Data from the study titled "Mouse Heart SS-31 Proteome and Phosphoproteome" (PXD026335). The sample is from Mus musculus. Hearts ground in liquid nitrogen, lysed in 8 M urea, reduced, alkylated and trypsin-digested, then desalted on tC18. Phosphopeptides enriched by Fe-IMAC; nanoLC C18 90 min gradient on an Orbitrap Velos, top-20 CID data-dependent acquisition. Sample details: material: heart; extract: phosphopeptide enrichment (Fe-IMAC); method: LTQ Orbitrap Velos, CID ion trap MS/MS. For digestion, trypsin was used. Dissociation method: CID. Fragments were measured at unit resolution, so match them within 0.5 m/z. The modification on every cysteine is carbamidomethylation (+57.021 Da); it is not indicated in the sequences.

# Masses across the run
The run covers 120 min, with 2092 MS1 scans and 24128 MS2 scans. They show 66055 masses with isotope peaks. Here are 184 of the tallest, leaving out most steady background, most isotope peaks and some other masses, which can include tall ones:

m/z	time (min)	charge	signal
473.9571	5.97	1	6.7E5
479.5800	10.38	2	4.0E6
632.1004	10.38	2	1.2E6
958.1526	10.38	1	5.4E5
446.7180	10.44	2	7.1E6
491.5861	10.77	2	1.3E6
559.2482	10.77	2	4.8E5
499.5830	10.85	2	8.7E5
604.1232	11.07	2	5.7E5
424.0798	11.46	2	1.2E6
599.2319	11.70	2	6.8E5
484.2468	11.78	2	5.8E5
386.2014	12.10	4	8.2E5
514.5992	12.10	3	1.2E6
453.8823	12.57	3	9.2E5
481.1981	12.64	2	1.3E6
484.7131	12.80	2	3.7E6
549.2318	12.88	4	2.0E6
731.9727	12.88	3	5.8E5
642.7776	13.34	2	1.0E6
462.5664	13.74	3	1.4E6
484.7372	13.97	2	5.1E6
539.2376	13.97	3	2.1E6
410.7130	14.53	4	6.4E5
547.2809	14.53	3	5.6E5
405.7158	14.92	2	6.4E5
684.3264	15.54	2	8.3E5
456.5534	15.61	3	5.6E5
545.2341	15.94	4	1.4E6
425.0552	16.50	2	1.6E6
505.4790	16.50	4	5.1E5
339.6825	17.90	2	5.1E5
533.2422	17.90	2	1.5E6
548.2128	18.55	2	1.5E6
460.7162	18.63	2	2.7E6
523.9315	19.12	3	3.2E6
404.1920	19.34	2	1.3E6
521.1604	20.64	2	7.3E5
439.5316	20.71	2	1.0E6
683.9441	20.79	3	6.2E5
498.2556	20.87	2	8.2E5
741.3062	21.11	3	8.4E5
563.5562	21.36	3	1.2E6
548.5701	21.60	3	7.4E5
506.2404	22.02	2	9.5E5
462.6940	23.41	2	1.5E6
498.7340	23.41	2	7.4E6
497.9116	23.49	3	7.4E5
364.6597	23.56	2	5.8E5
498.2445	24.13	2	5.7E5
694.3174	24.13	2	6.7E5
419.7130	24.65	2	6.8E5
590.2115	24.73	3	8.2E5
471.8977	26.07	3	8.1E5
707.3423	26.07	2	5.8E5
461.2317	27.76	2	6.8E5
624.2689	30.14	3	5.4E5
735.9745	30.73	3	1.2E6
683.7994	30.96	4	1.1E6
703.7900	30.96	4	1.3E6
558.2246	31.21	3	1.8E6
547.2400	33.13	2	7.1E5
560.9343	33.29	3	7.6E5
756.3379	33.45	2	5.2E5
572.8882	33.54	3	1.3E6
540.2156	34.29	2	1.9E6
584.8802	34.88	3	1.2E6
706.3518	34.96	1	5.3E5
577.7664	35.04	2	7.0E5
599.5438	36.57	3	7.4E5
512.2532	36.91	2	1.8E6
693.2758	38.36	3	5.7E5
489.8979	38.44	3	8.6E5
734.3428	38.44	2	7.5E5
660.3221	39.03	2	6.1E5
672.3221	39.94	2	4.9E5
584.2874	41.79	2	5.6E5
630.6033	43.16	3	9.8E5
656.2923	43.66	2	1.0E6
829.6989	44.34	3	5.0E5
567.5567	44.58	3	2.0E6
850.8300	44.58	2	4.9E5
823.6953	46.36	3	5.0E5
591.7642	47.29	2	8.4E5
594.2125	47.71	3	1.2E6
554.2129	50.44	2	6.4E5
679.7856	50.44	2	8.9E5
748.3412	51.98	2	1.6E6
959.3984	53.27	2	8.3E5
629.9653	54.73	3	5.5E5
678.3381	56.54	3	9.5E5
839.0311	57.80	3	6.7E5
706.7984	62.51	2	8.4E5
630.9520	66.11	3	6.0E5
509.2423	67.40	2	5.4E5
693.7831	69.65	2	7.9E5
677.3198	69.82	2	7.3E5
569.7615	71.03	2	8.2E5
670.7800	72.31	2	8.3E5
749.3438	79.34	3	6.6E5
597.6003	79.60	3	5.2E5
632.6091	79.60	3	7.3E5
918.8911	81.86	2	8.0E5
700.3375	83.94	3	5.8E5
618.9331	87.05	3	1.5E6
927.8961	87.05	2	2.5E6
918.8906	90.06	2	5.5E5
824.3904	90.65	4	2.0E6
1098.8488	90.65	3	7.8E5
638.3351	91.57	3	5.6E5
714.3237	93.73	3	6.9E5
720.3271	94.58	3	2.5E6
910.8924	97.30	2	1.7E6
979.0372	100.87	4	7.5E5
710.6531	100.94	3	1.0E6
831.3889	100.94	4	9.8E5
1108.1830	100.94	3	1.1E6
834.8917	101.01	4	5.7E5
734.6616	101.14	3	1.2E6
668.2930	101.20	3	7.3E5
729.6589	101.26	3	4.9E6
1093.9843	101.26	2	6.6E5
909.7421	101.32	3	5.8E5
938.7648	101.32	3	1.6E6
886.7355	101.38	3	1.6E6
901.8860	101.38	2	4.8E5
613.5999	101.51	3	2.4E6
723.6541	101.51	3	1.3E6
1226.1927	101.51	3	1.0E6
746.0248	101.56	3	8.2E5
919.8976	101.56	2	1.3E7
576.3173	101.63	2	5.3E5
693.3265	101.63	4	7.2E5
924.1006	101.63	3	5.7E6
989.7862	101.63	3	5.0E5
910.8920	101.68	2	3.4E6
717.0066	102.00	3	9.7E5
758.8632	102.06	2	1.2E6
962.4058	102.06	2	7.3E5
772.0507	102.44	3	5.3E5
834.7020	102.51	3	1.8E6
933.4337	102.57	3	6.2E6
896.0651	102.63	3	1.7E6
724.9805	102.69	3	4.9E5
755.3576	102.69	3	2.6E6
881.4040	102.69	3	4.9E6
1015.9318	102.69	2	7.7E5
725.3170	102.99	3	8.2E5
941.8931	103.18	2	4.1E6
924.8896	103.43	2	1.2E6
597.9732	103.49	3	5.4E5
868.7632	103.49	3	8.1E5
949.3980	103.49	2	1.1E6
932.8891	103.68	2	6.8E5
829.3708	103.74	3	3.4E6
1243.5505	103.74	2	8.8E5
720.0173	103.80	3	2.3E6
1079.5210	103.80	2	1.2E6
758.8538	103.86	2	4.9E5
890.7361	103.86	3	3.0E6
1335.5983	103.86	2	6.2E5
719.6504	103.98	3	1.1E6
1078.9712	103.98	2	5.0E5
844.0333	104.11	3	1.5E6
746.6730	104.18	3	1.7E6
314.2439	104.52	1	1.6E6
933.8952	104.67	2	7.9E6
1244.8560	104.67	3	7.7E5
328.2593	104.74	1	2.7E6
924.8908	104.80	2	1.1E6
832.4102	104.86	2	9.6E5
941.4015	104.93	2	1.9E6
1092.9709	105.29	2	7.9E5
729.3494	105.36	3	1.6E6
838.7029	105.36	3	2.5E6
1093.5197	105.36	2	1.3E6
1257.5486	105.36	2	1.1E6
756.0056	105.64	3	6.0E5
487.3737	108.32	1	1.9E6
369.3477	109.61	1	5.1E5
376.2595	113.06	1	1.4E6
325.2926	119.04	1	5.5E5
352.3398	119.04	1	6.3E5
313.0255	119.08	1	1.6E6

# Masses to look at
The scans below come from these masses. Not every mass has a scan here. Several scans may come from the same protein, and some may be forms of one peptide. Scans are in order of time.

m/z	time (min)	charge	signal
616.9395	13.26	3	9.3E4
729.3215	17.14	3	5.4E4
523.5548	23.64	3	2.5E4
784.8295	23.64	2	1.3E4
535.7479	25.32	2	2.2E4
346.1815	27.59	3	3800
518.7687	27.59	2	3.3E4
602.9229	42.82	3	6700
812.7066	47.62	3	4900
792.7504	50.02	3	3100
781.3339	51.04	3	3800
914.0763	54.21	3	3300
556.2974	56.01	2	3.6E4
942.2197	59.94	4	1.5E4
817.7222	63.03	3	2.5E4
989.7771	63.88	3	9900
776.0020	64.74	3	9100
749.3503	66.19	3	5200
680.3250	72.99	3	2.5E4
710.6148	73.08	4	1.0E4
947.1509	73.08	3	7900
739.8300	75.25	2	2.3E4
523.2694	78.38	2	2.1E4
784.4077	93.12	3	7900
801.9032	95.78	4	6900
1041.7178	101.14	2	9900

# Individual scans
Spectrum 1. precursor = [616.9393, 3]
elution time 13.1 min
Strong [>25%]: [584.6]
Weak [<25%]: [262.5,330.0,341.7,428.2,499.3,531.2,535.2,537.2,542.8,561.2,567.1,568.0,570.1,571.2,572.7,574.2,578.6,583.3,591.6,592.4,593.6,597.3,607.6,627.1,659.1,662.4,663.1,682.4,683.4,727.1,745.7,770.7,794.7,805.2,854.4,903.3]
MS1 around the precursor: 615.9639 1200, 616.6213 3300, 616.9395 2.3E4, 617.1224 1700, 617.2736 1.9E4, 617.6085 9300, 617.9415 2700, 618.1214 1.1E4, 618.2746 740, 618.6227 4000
Plausible peptides:
1. AAS[+79.9663]SEAAPHHQPPPESR | 70%
2. AASS[+79.9663]EAAPHHQPPPESR | 25%
The doubt is over which residue is modified.
Protein: Striated muscle-specific serine/threonine-protein kinase (Speg, Q62407)
Fragment assignments under the best match:
  537.2 y15-H3PO4+++
  570.1 b7-H3PO4
  571.2 b7-H3PO4 13C
  584.6 prec-H3PO4+++
  591.6 y10++
  597.3 b6
  627.1 y11++
  662.4 y12++
  682.4 y6
  683.4 y6 13C
  727.1 y13++
  745.7 b15-H3PO4++
  770.7 y14++
  794.7 b15++
  805.2 y15-H3PO4++

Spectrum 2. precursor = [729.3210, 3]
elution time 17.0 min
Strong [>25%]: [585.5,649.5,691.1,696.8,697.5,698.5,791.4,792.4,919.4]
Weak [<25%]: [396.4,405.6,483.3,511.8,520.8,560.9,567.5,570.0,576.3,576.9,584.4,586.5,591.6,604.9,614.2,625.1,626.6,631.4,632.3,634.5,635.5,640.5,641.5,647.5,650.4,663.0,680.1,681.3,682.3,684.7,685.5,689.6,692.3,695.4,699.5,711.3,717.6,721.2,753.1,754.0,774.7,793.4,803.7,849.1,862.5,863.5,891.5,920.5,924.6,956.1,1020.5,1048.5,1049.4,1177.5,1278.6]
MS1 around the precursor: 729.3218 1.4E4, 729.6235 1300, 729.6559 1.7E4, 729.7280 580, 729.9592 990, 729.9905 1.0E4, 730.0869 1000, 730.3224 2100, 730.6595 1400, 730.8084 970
Plausible peptides:
1. RKEST[+79.9663]PETEEGAPTTSEEK | 50%
2. RKES[+79.9663]TPETEEGAPTTSEEK | 40%
3. RKESTPET[+79.9663]EEGAPTTSEEK | 5%
The doubt is over which residue is modified.
Protein: Small muscular protein (Smpx, Q9DC77)
Fragment assignments under the best match:
  396.4 y7++ or b3-H2O
  483.3 b4-H2O
  520.8 b9-H3PO4++
  570.0 b9++
  576.3 y5-NH3
  584.4 b5-H3PO4
  585.5 b10-H3PO4++
  614.2 b11-H3PO4++
  634.5 b10++
  649.5 b12-H3PO4++
  663.0 b11++
  696.8 prec-H3PO4+++
  698.5 b12++
  753.1 y14++
  791.4 y7
  792.4 y7 13C
  862.5 y8
  919.4 y9
  920.5 y9 13C
  956.1 b17++
  1020.5 b18++
  1048.5 y10
  1049.4 y10 13C
  1177.5 y11
  1278.6 y12

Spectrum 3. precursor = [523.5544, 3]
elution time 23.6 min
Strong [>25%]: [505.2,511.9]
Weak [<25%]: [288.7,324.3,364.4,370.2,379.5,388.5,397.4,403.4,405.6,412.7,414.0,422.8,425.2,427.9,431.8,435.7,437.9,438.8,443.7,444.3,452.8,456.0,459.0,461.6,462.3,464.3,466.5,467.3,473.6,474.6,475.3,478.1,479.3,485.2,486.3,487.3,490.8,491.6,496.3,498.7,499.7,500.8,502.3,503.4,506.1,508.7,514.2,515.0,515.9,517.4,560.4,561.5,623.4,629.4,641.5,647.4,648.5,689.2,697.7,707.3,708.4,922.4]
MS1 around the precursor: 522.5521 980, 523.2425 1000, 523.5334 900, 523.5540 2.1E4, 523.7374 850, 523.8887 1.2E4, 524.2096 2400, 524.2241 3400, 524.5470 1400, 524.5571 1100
Plausible peptides:
1. SHS[+79.9663]PSMSQSGSQLR | 75%
2. S[+79.9663]HSPSMSQSGSQLR | 20%
The doubt is over which residue is modified.
Protein: LIM domain only 7 (Lmo7, A0AAQ4VMW3)
Fragment assignments under the best match:
  412.7 b8-H3PO4++
  422.8 y8-H2O++
  431.8 y8++
  452.8 b8-H2O++
  461.6 b8++
  496.3 b9-H2O++
  503.4 y4
  505.2 b9++
  560.4 y5
  561.5 y5 13C
  647.4 y6
  648.5 y6 13C
  707.3 b6
  708.4 b6 13C
  922.4 b8

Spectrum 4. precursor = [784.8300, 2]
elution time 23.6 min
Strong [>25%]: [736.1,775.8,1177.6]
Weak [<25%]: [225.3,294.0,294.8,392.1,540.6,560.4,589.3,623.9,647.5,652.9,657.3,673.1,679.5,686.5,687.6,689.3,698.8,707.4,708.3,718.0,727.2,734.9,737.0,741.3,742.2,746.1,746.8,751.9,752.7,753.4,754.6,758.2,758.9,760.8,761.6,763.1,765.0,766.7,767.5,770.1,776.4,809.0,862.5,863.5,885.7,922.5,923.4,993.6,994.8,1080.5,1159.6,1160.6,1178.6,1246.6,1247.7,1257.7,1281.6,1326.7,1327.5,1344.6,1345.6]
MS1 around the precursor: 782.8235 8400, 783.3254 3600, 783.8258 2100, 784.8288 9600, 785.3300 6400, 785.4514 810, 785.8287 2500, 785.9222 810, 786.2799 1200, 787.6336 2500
Plausible peptides:
1. SHS[+79.9663]PSMSQSGSQLR | 99%
Protein: LIM domain only 7 (Lmo7, A0AAQ4VMW3)
Fragment assignments:
  225.3 b2
  294.0 b3-H3PO4
  392.1 b3
  560.4 y5
  589.3 y11++
  623.9 y12-H3PO4++
  736.1 prec-H3PO4++
  741.3 y13++
  775.8 prec-H2O++
  862.5 y8
  863.5 y8 13C
  993.6 y9
  994.8 y9 13C
  1080.5 y10
  1159.6 y11-H2O
  1177.6 y11
  1178.6 y11 13C
  1246.6 y12-H3PO4
  1247.7 y12-H3PO4 13C
  1281.6 b12
  1327.5 y12-NH3
  1344.6 y12
  1345.6 y12 13C

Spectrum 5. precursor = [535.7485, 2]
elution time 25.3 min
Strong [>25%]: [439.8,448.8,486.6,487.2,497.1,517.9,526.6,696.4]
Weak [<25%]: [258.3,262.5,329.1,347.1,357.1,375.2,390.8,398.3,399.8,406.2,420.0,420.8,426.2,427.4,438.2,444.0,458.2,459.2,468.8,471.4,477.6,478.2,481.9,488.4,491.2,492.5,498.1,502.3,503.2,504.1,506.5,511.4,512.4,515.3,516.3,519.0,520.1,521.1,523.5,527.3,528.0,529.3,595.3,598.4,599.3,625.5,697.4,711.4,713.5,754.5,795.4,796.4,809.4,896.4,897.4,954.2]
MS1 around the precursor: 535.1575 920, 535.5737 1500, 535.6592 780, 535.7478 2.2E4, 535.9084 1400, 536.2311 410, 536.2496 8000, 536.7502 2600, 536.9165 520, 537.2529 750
Plausible peptides:
1. SSTVS[+79.9663]APVSR | 98%
Protein: Unconventional myosin-XVIIIa (Myo18a, A0A4Y5WWJ7)
Fragment assignments:
  347.1 a4
  357.1 b4-H2O
  375.2 b4
  398.3 y7++
  439.8 y8-H2O++
  448.8 y8++
  458.2 y4
  459.2 y4 13C
  486.6 prec-H3PO4++
  511.4 y5-H2O
  515.3 b6-H3PO4
  516.3 b6-H3PO4 13C
  526.6 prec-H2O++
  529.3 y5
  598.4 y6-H3PO4
  599.3 y6-H3PO4 13C
  696.4 y6
  711.4 b8-H3PO4
  795.4 y7
  796.4 y7 13C
  809.4 b8

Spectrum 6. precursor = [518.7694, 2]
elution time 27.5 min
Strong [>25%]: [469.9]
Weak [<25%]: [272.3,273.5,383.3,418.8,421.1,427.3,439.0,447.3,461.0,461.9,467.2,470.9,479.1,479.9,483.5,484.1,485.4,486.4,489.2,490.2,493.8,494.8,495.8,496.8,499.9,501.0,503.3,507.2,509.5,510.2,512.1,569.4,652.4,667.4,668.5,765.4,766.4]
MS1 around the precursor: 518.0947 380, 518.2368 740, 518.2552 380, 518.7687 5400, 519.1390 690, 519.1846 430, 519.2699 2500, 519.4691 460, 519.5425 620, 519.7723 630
Plausible peptides:
1. LSALGRS[+79.9663]PR | 95%
Protein: Striated muscle-specific serine/threonine-protein kinase (Speg, Q62407)
Fragment assignments:
  272.3 y2 or b3
  418.8 y7++
  421.1 y3-H2O
  469.9 prec-H3PO4++
  509.5 prec-H2O++
  652.4 y5
  667.4 y6-H3PO4 or b7-H3PO4
  765.4 y6 or b7

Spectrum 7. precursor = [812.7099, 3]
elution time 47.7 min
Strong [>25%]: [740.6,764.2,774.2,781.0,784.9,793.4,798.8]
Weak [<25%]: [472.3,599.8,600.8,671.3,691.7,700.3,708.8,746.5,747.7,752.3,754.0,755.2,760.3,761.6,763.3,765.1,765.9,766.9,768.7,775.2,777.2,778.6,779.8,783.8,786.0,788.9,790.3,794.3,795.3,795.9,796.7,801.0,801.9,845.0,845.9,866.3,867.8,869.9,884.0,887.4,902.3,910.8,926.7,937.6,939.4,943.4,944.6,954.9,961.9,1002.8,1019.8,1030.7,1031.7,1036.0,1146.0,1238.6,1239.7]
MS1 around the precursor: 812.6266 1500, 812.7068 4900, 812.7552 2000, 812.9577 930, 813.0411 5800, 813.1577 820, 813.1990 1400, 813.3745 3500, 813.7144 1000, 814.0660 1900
Plausible peptides:
1. AAPTTSSSSS[+79.9663]PPSPASPTSLNQGAR | 60%
2. AAPTTSSSS[+79.9663]SPPSPASPTSLNQGAR | 10%
3. AAPTTSSS[+79.9663]SSPPSPASPTSLNQGAR | 5%
4. AAPTTS[+79.9663]SSSSPPSPASPTSLNQGAR | 5%
5. none of these | 20%
The doubt is over which residue is modified.
Protein: Sickle tail protein (Skt, A2AQ25), if the peptide is right
Fragment assignments under the best match:
  472.3 y9++
  599.8 y12++
  691.7 y14++
  740.6 y15++
  747.7 b16++
  790.3 b9
  795.9 b17++
  910.8 y18++
  937.6 b20-H2O++
  939.4 b10-H2O
  943.4 y9
  944.6 y9 13C
  1030.7 y10
  1238.6 b13
  1239.7 b13 13C

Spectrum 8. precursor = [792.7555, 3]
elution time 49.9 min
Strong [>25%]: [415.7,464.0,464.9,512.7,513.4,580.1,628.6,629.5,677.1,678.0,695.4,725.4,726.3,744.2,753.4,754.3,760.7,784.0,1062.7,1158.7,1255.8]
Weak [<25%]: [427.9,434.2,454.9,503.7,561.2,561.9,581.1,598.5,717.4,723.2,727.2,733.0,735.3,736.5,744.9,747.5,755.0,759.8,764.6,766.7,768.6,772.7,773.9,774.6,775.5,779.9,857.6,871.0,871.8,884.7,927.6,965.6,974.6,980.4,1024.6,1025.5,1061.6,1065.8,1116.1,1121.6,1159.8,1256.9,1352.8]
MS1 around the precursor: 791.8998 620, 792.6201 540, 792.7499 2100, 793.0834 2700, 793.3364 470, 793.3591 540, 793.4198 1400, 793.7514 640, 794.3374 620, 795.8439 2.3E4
Plausible peptides:
1. AATS[+79.9663]PKPPPPPPPPPAPPKPETK | 80%
2. AAT[+79.9663]SPKPPPPPPPPPAPPKPETK | 10%
The doubt is over which residue is modified.
Protein: Unconventional myosin-XVIIIa (Myo18a, A0A4Y5WWJ7)
Fragment assignments under the best match:
  415.7 b8++ or b9-H3PO4++
  434.2 y8++
  464.0 b10-H3PO4++
  512.7 b11-H3PO4++ or b10++
  561.2 b11++ or b12-H3PO4++
  580.1 y11++
  628.6 y12++
  677.1 y13++
  725.4 y14++
  744.2 b22+++
  871.0 y17++
  927.6 b9
  1024.6 b10
  1025.5 b10 13C
  1061.6 y10
  1121.6 b11
  1158.7 y11
  1159.8 y11 13C
  1255.8 y12
  1256.9 y12 13C
  1352.8 y13

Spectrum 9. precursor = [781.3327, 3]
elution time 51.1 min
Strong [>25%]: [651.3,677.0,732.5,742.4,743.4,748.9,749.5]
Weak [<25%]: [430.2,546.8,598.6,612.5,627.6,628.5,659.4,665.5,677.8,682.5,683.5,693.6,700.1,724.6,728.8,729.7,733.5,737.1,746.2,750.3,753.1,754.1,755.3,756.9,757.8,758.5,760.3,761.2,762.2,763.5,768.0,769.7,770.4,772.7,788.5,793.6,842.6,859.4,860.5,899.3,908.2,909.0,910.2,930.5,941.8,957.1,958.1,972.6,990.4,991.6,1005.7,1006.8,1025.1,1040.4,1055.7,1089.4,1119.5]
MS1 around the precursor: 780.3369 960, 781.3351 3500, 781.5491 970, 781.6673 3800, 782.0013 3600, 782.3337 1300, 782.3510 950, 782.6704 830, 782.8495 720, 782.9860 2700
Plausible peptides:
1. KAVS[+79.9663]M[+15.9949]HEVNMEMAENDPVSK | 85%
2. KAVS[+79.9663]MHEVNM[+15.9949]EMAENDPVSK | 10%
The doubt is over which residue is modified.
Protein: Sodium/calcium exchanger 1 (Slc8a1, P70414)
Fragment assignments under the best match:
  430.2 y4
  546.8 b9++
  612.5 b10++
  659.4 y6
  677.0 b11++
  693.6 b12-H3PO4++
  728.8 b13-H3PO4++
  732.5 y13++
  742.4 b12++
  748.9 prec-H3PO4+++
  770.4 y7-H2O
  788.5 y7 or y14-NH3++
  793.6 b14-H3PO4++
  842.6 b14++
  859.4 y8
  860.5 y8 13C
  899.3 b15++
  908.2 b16-H3PO4++
  957.1 b16++
  990.4 y9
  1119.5 y10

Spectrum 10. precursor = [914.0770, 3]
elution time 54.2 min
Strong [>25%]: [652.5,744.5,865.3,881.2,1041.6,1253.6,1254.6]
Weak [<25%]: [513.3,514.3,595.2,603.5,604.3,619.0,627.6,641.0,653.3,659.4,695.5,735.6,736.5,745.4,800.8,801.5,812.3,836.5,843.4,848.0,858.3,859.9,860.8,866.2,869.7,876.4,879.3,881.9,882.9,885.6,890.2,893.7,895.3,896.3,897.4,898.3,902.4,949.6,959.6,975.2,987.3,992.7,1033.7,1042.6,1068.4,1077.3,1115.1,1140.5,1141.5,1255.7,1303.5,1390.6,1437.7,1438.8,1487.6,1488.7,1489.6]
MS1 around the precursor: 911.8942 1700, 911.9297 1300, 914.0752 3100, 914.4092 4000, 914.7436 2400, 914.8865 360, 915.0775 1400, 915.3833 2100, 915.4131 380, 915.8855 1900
Plausible peptides:
1. SKDQEAPSPEALPSPGQES[+79.9663]PDGPSPR | 95%
Protein: Striated muscle-specific serine/threonine-protein kinase (Speg, Q62407)
Fragment assignments:
  513.3 y5
  627.6 b12++
  652.5 y12++
  659.4 b6
  744.5 y14++
  800.8 y15++
  836.5 y16++
  843.4 b8
  949.6 y18++
  959.6 b19-H3PO4++
  992.7 y20-H3PO4++ or y19++
  1041.6 y20++
  1077.3 y21++
  1140.5 b11
  1253.6 b12
  1254.6 b12 13C
  1303.5 y12
  1390.6 y13
  1437.7 b14
  1438.8 b14 13C
  1487.6 y14

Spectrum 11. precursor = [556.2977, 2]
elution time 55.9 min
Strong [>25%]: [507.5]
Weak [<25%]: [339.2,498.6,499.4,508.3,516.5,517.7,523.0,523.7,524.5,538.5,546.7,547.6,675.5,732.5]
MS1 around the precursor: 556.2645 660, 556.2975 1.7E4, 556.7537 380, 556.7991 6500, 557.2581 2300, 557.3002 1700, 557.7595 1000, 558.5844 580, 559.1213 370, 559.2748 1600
Plausible peptides: none found

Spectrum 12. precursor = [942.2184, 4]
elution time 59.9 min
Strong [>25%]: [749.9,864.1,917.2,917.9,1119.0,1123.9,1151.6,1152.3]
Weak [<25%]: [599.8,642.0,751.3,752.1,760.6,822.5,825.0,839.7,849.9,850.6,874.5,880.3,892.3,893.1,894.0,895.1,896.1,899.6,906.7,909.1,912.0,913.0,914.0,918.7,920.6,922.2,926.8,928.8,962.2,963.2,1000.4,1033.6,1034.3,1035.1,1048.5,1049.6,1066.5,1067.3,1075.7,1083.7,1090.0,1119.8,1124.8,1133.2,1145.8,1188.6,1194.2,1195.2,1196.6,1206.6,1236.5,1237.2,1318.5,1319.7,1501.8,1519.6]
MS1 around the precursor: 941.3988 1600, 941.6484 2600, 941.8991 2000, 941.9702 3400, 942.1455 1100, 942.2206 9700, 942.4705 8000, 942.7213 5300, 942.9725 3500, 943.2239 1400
Plausible peptides:
1. S[+79.9663]PEPSAVTSRDSPQPPEPQPVPEKVPEPKPEPVR at M+1 | 45%
2. SPEPSAVTSRDS[+79.9663]PQPPEPQ[+0.9840]PVPEKVPEPKPEPVR | 15%
3. SPEPSAVTSRDS[+79.9663]PQPPEPQPVPEKVPEPKPEPVR at M+1 | 15%
4. SPEPS[+79.9663]AVTSRDSPQPPEPQPVPEKVPEPKPEPVR at M+1 | 5%
5. none of these | 20%
Protein: Striated muscle-specific serine/threonine-protein kinase (Speg, Q62407)
Fragment assignments under the best match:
  749.9 y20+++
  760.6 b14++
  822.5 y7
  913.0 b17-H2O++
  917.9 prec-H3PO4++++
  922.2 b17++
  962.2 y17++
  1034.3 b20-H3PO4++ or b19++
  1048.5 y9
  1049.6 y9 13C
  1083.7 b21-H3PO4++
  1123.9 y20++
  1236.5 y22++
  1519.6 b14

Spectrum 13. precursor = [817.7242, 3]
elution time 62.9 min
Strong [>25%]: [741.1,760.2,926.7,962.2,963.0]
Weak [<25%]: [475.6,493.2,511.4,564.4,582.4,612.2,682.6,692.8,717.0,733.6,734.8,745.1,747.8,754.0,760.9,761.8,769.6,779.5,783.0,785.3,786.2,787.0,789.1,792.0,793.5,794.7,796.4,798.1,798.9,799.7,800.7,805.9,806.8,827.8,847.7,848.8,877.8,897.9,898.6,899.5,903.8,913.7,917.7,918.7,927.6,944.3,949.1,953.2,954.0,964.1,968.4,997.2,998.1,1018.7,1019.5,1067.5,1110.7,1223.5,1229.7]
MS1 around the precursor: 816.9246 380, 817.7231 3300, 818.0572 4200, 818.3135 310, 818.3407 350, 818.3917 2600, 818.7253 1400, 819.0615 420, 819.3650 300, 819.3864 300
Plausible peptides:
1. SSGPSLAGTVESRPQT[+79.9663]PLSEASGR | 65%
2. SSGPSLAGTVESRPQTPLS[+79.9663]EASGR | 20%
3. SSGPSLAGTVESRPQTPLSEAS[+79.9663]GR | 10%
The doubt is over which residue is modified.
Protein: Striated muscle-specific serine/threonine-protein kinase (Speg, Q62407)
Fragment assignments under the best match:
  733.6 y13++
  741.1 y21+++
  760.2 y22+++
  769.6 b16-H3PO4++
  785.3 prec-H3PO4+++
  789.1 y23+++ or y14-H2O++
  798.1 y14++
  847.7 y15++
  897.9 y16++
  926.7 y17++
  962.2 y18++
  968.4 b11-H2O
  1018.7 y19++
  1110.7 b22++ or y21++
  1229.7 b13

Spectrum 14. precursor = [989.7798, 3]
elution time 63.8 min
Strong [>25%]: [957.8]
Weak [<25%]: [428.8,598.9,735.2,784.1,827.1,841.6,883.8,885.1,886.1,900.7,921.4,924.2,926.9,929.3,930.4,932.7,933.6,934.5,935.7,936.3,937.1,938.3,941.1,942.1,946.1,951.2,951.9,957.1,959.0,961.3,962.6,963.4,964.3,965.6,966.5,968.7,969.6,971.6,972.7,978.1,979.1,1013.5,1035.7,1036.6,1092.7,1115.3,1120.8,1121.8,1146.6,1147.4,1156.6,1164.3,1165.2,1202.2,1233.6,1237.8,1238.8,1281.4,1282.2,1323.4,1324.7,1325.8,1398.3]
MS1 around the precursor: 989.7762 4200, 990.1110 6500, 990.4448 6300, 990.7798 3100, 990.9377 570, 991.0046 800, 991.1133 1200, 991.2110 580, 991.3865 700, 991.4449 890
Plausible peptides:
1. ATFSSM[+15.9949]SGLDSVSDSGEGRGS[+79.9663]PLREVSR | 70%
2. ATFSSM[+15.9949]SGLDSVSDS[+79.9663]GEGRGSPLREVSR | 15%
3. ATFSSM[+15.9949]SGLDSVSDSGEGRGSPLREVS[+79.9663]R | 10%
The doubt is over which residue is modified.
Protein: LIM domain only 7 (Lmo7, A0AAQ4VMW3)
Fragment assignments under the best match:
  784.1 y14++
  841.6 y15++
  885.1 y16++
  932.7 y26+++
  957.1 prec-H3PO4+++
  978.1 y18++
  1013.5 b10
  1035.7 y19++
  1115.3 y22-H3PO4++
  1164.3 y22++
  1324.7 y12-H3PO4 or y25++
  1398.3 y26++

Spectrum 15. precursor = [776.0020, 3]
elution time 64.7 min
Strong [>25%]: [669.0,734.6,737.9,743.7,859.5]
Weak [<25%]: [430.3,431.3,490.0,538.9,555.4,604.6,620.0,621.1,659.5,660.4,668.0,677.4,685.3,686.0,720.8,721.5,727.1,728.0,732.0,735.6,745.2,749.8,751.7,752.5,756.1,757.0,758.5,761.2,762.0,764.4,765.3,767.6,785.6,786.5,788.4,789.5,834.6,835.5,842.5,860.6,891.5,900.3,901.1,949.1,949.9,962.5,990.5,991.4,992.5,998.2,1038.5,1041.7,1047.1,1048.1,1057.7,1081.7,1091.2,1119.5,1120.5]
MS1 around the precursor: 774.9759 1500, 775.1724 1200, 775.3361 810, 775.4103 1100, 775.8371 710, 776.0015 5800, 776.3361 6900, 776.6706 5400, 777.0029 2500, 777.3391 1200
Relative to scan 9, the neutral mass is about 15.99 Da lighter. The peaks in common include that scan's y6, y8, y9 and y10. Moved by the same mass, divided by the ion's charge: scan 9's b10++ to 604.6, b11++ to 669.0, b12++ to 734.6, b14++ to 834.6, b15++ to 891.5.
Plausible peptides:
1. KAVS[+79.9663]MHEVNMEMAENDPVSK | 99%
Protein: Sodium/calcium exchanger 1 (Slc8a1, P70414)
Fragment assignments:
  430.3 y4 or y8++
  555.4 b10-H3PO4++
  604.6 b10++
  620.0 b11-H3PO4++
  659.5 y6
  660.4 y6 13C
  669.0 b11++
  734.6 b12++
  743.7 prec-H3PO4+++
  785.6 b14-H3PO4++
  788.4 y7
  789.5 y7 13C
  834.6 b14++
  859.5 y8
  860.6 y8 13C
  891.5 b15++
  900.3 b16-H3PO4++
  949.1 b16++
  962.5 b8
  990.5 y9
  991.4 y9 13C
  998.2 b18-H3PO4++
  1041.7 b19-H3PO4++
  1047.1 b18++
  1119.5 y10
  1120.5 y10 13C

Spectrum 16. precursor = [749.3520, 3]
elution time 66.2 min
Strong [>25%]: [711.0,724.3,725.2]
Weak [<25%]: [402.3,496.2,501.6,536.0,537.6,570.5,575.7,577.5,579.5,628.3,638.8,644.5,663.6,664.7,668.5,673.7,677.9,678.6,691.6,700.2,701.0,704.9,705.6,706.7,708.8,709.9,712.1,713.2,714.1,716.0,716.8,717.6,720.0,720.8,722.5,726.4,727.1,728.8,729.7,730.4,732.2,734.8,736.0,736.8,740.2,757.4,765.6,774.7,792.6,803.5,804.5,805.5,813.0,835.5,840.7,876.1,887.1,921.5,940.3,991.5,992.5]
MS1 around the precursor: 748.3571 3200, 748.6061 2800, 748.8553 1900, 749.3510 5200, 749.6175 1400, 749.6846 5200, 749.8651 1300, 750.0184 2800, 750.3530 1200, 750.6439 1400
Plausible peptides:
1. SLS[+79.9663]PAKEVVSS[+79.9663]PTPESTTLR | 55%
2. S[+79.9663]LSPAKEVVSS[+79.9663]PTPESTTLR | 25%
3. SLS[+79.9663]PAKEVVS[+79.9663]SPTPESTTLR | 10%
4. SLS[+79.9663]PAKEVVSSPT[+79.9663]PESTTLR | 5%
The doubt is over which residue is modified.
Protein: Striated muscle-specific serine/threonine-protein kinase (Speg, Q62407)
Fragment assignments under the best match:
  577.5 y5
  628.3 y11++
  673.7 b13-H3PO4++
  716.8 prec-H3PO4+++
  803.5 y7
  804.5 y7 13C
  991.5 b9
  992.5 b9 13C

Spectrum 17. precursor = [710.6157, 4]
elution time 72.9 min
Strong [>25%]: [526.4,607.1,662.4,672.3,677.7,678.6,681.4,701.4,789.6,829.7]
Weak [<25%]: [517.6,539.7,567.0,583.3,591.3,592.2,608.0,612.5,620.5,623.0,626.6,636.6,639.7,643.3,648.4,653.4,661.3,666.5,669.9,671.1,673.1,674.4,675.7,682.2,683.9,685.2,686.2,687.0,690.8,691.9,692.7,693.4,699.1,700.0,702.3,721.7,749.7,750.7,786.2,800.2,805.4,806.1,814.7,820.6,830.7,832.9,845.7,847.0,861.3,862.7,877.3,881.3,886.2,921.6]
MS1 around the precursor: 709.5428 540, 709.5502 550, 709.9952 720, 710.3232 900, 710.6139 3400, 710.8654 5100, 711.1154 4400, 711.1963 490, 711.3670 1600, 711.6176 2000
Plausible peptides:
1. RLQES[+79.9663]PSLSALSETQPPSPARPSVPK | 55%
2. RLQESPS[+79.9663]LSALSETQPPSPARPSVPK | 20%
3. RLQESPSLS[+79.9663]ALSETQPPSPARPSVPK | 10%
4. none of these | 15%
The doubt is over which residue is modified.
Protein: Striated muscle-specific serine/threonine-protein kinase (Speg, Q62407)
Fragment assignments under the best match:
  539.7 b9++
  681.4 y13++
  693.4 b6-H3PO4
  789.6 y15++
  921.6 y9-NH3

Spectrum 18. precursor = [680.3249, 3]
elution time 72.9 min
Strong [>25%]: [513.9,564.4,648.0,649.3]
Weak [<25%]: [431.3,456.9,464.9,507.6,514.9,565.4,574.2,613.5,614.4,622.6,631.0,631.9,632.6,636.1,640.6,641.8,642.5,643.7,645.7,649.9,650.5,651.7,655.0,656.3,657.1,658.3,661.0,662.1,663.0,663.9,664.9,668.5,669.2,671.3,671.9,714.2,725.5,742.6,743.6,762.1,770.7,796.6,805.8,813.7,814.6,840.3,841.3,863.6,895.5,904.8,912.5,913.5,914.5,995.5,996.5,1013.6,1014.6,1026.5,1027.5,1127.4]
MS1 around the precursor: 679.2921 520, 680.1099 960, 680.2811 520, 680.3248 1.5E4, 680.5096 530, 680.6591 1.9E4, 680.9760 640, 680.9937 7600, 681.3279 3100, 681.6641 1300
Plausible peptides:
1. VNQSALEAVTPS[+79.9663]PSFQQR | 80%
2. VNQSALEAVTPSPS[+79.9663]FQQR | 20%
The doubt is over which residue is modified.
Protein: DCC-interacting protein 13-alpha (Appl1, Q8K3H0)
Fragment assignments under the best match:
  431.3 y3
  513.9 y8++
  564.4 y9++
  648.0 prec-H3PO4+++
  649.3 y11++
  714.2 y12++
  895.5 b9-NH3
  912.5 b9
  995.5 b10-H2O
  1013.6 b10
  1014.6 b10 13C
  1026.5 y8
  1027.5 y8 13C
  1127.4 y9

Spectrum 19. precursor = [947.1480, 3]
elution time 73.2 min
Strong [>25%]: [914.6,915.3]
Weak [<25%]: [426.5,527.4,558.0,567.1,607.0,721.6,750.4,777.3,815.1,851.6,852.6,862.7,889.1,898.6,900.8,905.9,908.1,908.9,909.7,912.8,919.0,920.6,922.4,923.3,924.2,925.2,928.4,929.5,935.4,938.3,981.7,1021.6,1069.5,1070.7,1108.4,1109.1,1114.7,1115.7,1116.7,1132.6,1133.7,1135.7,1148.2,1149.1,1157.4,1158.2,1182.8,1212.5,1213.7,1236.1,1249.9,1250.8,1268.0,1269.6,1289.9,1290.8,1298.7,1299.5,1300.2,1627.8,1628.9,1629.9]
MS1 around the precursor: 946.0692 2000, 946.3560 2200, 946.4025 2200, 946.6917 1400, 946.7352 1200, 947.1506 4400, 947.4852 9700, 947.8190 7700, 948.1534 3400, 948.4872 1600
Plausible peptides:
1. RLQESPSLSALSETQPPS[+79.9663]PARPSVPK | 98%
Protein: Striated muscle-specific serine/threonine-protein kinase (Speg, Q62407)
Fragment assignments:
  558.0 y11-H3PO4++
  607.0 y11++
  721.6 y13++
  750.4 b14++
  851.6 y8
  852.6 y8 13C
  914.6 prec-H3PO4+++
  920.6 y9-H3PO4
  1114.7 y11-H3PO4
  1115.7 y10
  1116.7 y10 13C
  1157.4 y22++ or b21++
  1182.8 b11
  1249.9 b24-H3PO4++
  1269.6 b12
  1627.8 b15
  1628.9 b15 13C

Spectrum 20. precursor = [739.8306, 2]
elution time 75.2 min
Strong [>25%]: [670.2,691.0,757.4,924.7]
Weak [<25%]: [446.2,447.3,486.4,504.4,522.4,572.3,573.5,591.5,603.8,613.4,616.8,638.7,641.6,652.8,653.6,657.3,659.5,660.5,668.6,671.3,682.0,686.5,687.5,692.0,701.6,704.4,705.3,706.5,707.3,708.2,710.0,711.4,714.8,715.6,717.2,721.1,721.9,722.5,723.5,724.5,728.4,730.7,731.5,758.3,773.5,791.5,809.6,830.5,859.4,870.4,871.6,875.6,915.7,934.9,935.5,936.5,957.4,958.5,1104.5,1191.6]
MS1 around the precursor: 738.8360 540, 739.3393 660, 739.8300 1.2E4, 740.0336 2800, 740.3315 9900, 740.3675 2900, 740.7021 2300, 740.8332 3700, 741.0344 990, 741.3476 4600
Plausible peptides:
1. SSLSFSLSGS[+79.9663]PSSR | 90%
2. SSLSFSLSGSPSS[+79.9663]R | 5%
The doubt is over which residue is modified.
Protein: Unconventional myosin-XVIIIa (Myo18a, A0A4Y5WWJ7)
Fragment assignments under the best match:
  446.2 y4
  447.3 y4 13C
  522.4 b5
  572.3 y6-H3PO4
  613.4 y5
  659.5 y7-H3PO4
  660.5 y7-H3PO4 13C
  670.2 y6
  671.3 y6 13C
  691.0 prec-H3PO4++
  704.4 b7-H2O
  705.3 b7-H2O 13C
  722.5 b7
  723.5 b7 13C
  730.7 prec-H2O++
  757.4 y7
  758.3 y7 13C
  791.5 b8-H2O
  809.6 b8
  859.4 y9-H3PO4
  870.4 y8
  871.6 y8 13C
  935.5 b10-H3PO4
  936.5 b10-H3PO4 13C
  957.4 y9
  958.5 y9 13C
  1104.5 y10
  1191.6 y11

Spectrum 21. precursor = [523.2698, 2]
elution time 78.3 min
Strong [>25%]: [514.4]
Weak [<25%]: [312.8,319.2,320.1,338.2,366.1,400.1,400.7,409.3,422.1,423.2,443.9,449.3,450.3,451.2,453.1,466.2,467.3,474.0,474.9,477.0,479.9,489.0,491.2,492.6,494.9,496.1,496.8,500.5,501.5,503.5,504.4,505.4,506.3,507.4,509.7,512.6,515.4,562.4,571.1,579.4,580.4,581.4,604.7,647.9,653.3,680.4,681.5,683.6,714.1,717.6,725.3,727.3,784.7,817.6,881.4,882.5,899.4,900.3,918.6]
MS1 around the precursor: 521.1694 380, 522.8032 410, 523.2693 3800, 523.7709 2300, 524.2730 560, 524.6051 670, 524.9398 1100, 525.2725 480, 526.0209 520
Plausible peptides: no confident match

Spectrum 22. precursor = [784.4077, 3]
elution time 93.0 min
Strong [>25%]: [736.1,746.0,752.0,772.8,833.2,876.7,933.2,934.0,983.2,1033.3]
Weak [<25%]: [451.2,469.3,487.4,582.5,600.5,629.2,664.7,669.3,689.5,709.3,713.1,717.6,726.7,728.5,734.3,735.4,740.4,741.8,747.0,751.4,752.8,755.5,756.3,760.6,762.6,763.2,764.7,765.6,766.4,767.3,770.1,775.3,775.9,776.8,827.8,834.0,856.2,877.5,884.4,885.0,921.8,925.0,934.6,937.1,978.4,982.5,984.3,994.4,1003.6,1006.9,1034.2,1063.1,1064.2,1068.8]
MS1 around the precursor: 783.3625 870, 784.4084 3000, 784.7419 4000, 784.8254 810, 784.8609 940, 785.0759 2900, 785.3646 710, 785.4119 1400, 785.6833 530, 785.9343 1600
Plausible peptides:
1. AGSATVLSGS[+79.9663]IAGLEGGSQLALRR | 70%
2. AGSATVLSGSIAGLEGGS[+79.9663]QLALRR | 15%
3. AGSATVLS[+79.9663]GSIAGLEGGSQLALRR | 10%
The doubt is over which residue is modified.
Protein: Unconventional myosin-XVIIIa (Myo18a, A0A4Y5WWJ7)
Fragment assignments under the best match:
  469.3 b6-H2O
  487.4 b6
  664.7 y13++
  669.3 b8-H2O
  726.7 b16++
  746.0 b17-H2O++
  752.0 prec-H3PO4+++
  833.2 y16++
  876.7 y17++
  933.2 y18++
  982.5 y19++
  1033.3 y20++
  1063.1 y22-H3PO4++

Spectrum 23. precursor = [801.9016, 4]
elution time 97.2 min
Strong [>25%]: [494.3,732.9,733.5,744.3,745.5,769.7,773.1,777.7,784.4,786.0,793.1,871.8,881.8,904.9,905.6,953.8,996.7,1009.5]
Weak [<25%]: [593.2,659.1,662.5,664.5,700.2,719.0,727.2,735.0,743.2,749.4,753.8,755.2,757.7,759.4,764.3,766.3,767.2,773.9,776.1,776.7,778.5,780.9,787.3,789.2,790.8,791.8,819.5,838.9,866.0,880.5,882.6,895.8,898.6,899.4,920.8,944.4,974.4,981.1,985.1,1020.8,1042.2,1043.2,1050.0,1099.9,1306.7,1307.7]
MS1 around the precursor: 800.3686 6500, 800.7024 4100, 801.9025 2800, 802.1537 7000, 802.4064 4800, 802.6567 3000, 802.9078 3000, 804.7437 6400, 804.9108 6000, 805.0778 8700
Plausible peptides:
1. ARVPTVPPRPGSSLS[+79.9663]GSIENLESEAVFEAK | 25%
2. ARVPTVPPRPGSS[+79.9663]LSGSIENLESEAVFEAK | 25%
3. ARVPTVPPRPGS[+79.9663]SLSGSIENLESEAVFEAK | 20%
4. ARVPTVPPRPGSSLSGS[+79.9663]IENLESEAVFEAK | 10%
5. none of these | 20%
The doubt is over which residue is modified.
Protein: Striated muscle-specific serine/threonine-protein kinase (Speg, Q62407)
Fragment assignments under the best match:
  494.3 y4
  593.2 y5
  664.5 y6
  732.9 b21+++
  743.2 b15-H3PO4++ or b22-H3PO4+++
  777.7 prec-H3PO4++++
  880.5 y8
  904.9 b26+++
  953.8 b27+++
  985.1 b19++
  996.7 b28+++
  1009.5 y9
  1042.2 b20++
  1306.7 b25++

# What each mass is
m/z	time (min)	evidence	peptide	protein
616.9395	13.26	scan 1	AAS[+79.9663]SEAAPHHQPPPESR (site uncertain)	Speg
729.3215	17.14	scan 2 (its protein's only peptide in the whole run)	RKEST[+79.9663]PETEEGAPTTSEEK (site uncertain)	Smpx (rests on one peptide)
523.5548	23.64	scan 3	SHS[+79.9663]PSMSQSGSQLR (site uncertain)	Lmo7
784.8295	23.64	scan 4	SHS[+79.9663]PSMSQSGSQLR	Lmo7
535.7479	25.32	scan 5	SSTVS[+79.9663]APVSR	Myo18a
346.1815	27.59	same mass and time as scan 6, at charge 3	LSALGRS[+79.9663]PR	Speg
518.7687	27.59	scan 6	LSALGRS[+79.9663]PR	Speg
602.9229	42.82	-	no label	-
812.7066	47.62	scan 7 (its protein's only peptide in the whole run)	AAPTTSSSSS[+79.9663]PPSPASPTSLNQGAR (uncertain)	Skt, if the peptide is right (rests on one peptide)
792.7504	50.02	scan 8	AATS[+79.9663]PKPPPPPPPPPAPPKPETK (site uncertain)	Myo18a
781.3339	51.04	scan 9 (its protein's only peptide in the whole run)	KAVS[+79.9663]M[+15.9949]HEVNMEMAENDPVSK (site uncertain)	Slc8a1 (rests on one peptide)
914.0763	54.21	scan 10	SKDQEAPSPEALPSPGQES[+79.9663]PDGPSPR	Speg
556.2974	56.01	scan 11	no label	-
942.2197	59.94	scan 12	S[+79.9663]PEPSAVTSRDSPQPPEPQPVPEKVPEPKPEPVR at M+1 (modification uncertain)	Speg
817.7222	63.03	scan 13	SSGPSLAGTVESRPQT[+79.9663]PLSEASGR (site uncertain)	Speg
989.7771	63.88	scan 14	ATFSSM[+15.9949]SGLDSVSDSGEGRGS[+79.9663]PLREVSR (site uncertain)	Lmo7
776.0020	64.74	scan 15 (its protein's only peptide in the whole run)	KAVS[+79.9663]MHEVNMEMAENDPVSK	Slc8a1 (rests on one peptide)
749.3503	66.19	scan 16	SLS[+79.9663]PAKEVVSS[+79.9663]PTPESTTLR (site uncertain)	Speg
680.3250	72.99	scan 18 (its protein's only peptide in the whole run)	VNQSALEAVTPS[+79.9663]PSFQQR (site uncertain)	Appl1 (rests on one peptide)
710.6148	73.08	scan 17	RLQES[+79.9663]PSLSALSETQPPSPARPSVPK (site uncertain)	Speg
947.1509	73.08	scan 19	RLQESPSLSALSETQPPS[+79.9663]PARPSVPK	Speg
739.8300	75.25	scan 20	SSLSFSLSGS[+79.9663]PSSR (site uncertain)	Myo18a
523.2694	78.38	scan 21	no label	-
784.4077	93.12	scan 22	AGSATVLSGS[+79.9663]IAGLEGGSQLALRR (site uncertain)	Myo18a
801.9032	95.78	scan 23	ARVPTVPPRPGSSLS[+79.9663]GSIENLESEAVFEAK (site uncertain)	Speg
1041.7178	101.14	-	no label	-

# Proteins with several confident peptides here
- Scans 1, 6, 10, 12, 13, 16, 17, 19 and 23: 8 peptides of Striated muscle-specific serine/threonine-protein kinase (Speg, Q62407). These scans cover residues 364-396, 1986-2011, 2112-2128, 2165-2190, 2196-2229, 2311-2340 and 2934-2953 of its 3262 residues.
- Scans 3, 4 and 14: 2 peptides of LIM domain only 7 (Lmo7, A0AAQ4VMW3). These scans cover residues 1000-1027 and 1621-1634 of its 1713 residues.
- Scans 5, 8, 20 and 22: 4 peptides of Unconventional myosin-XVIIIa (Myo18a, A0A4Y5WWJ7). These scans cover residues 138-160, 945-968, 2085-2094 and 2109-2122 of its 2409 residues.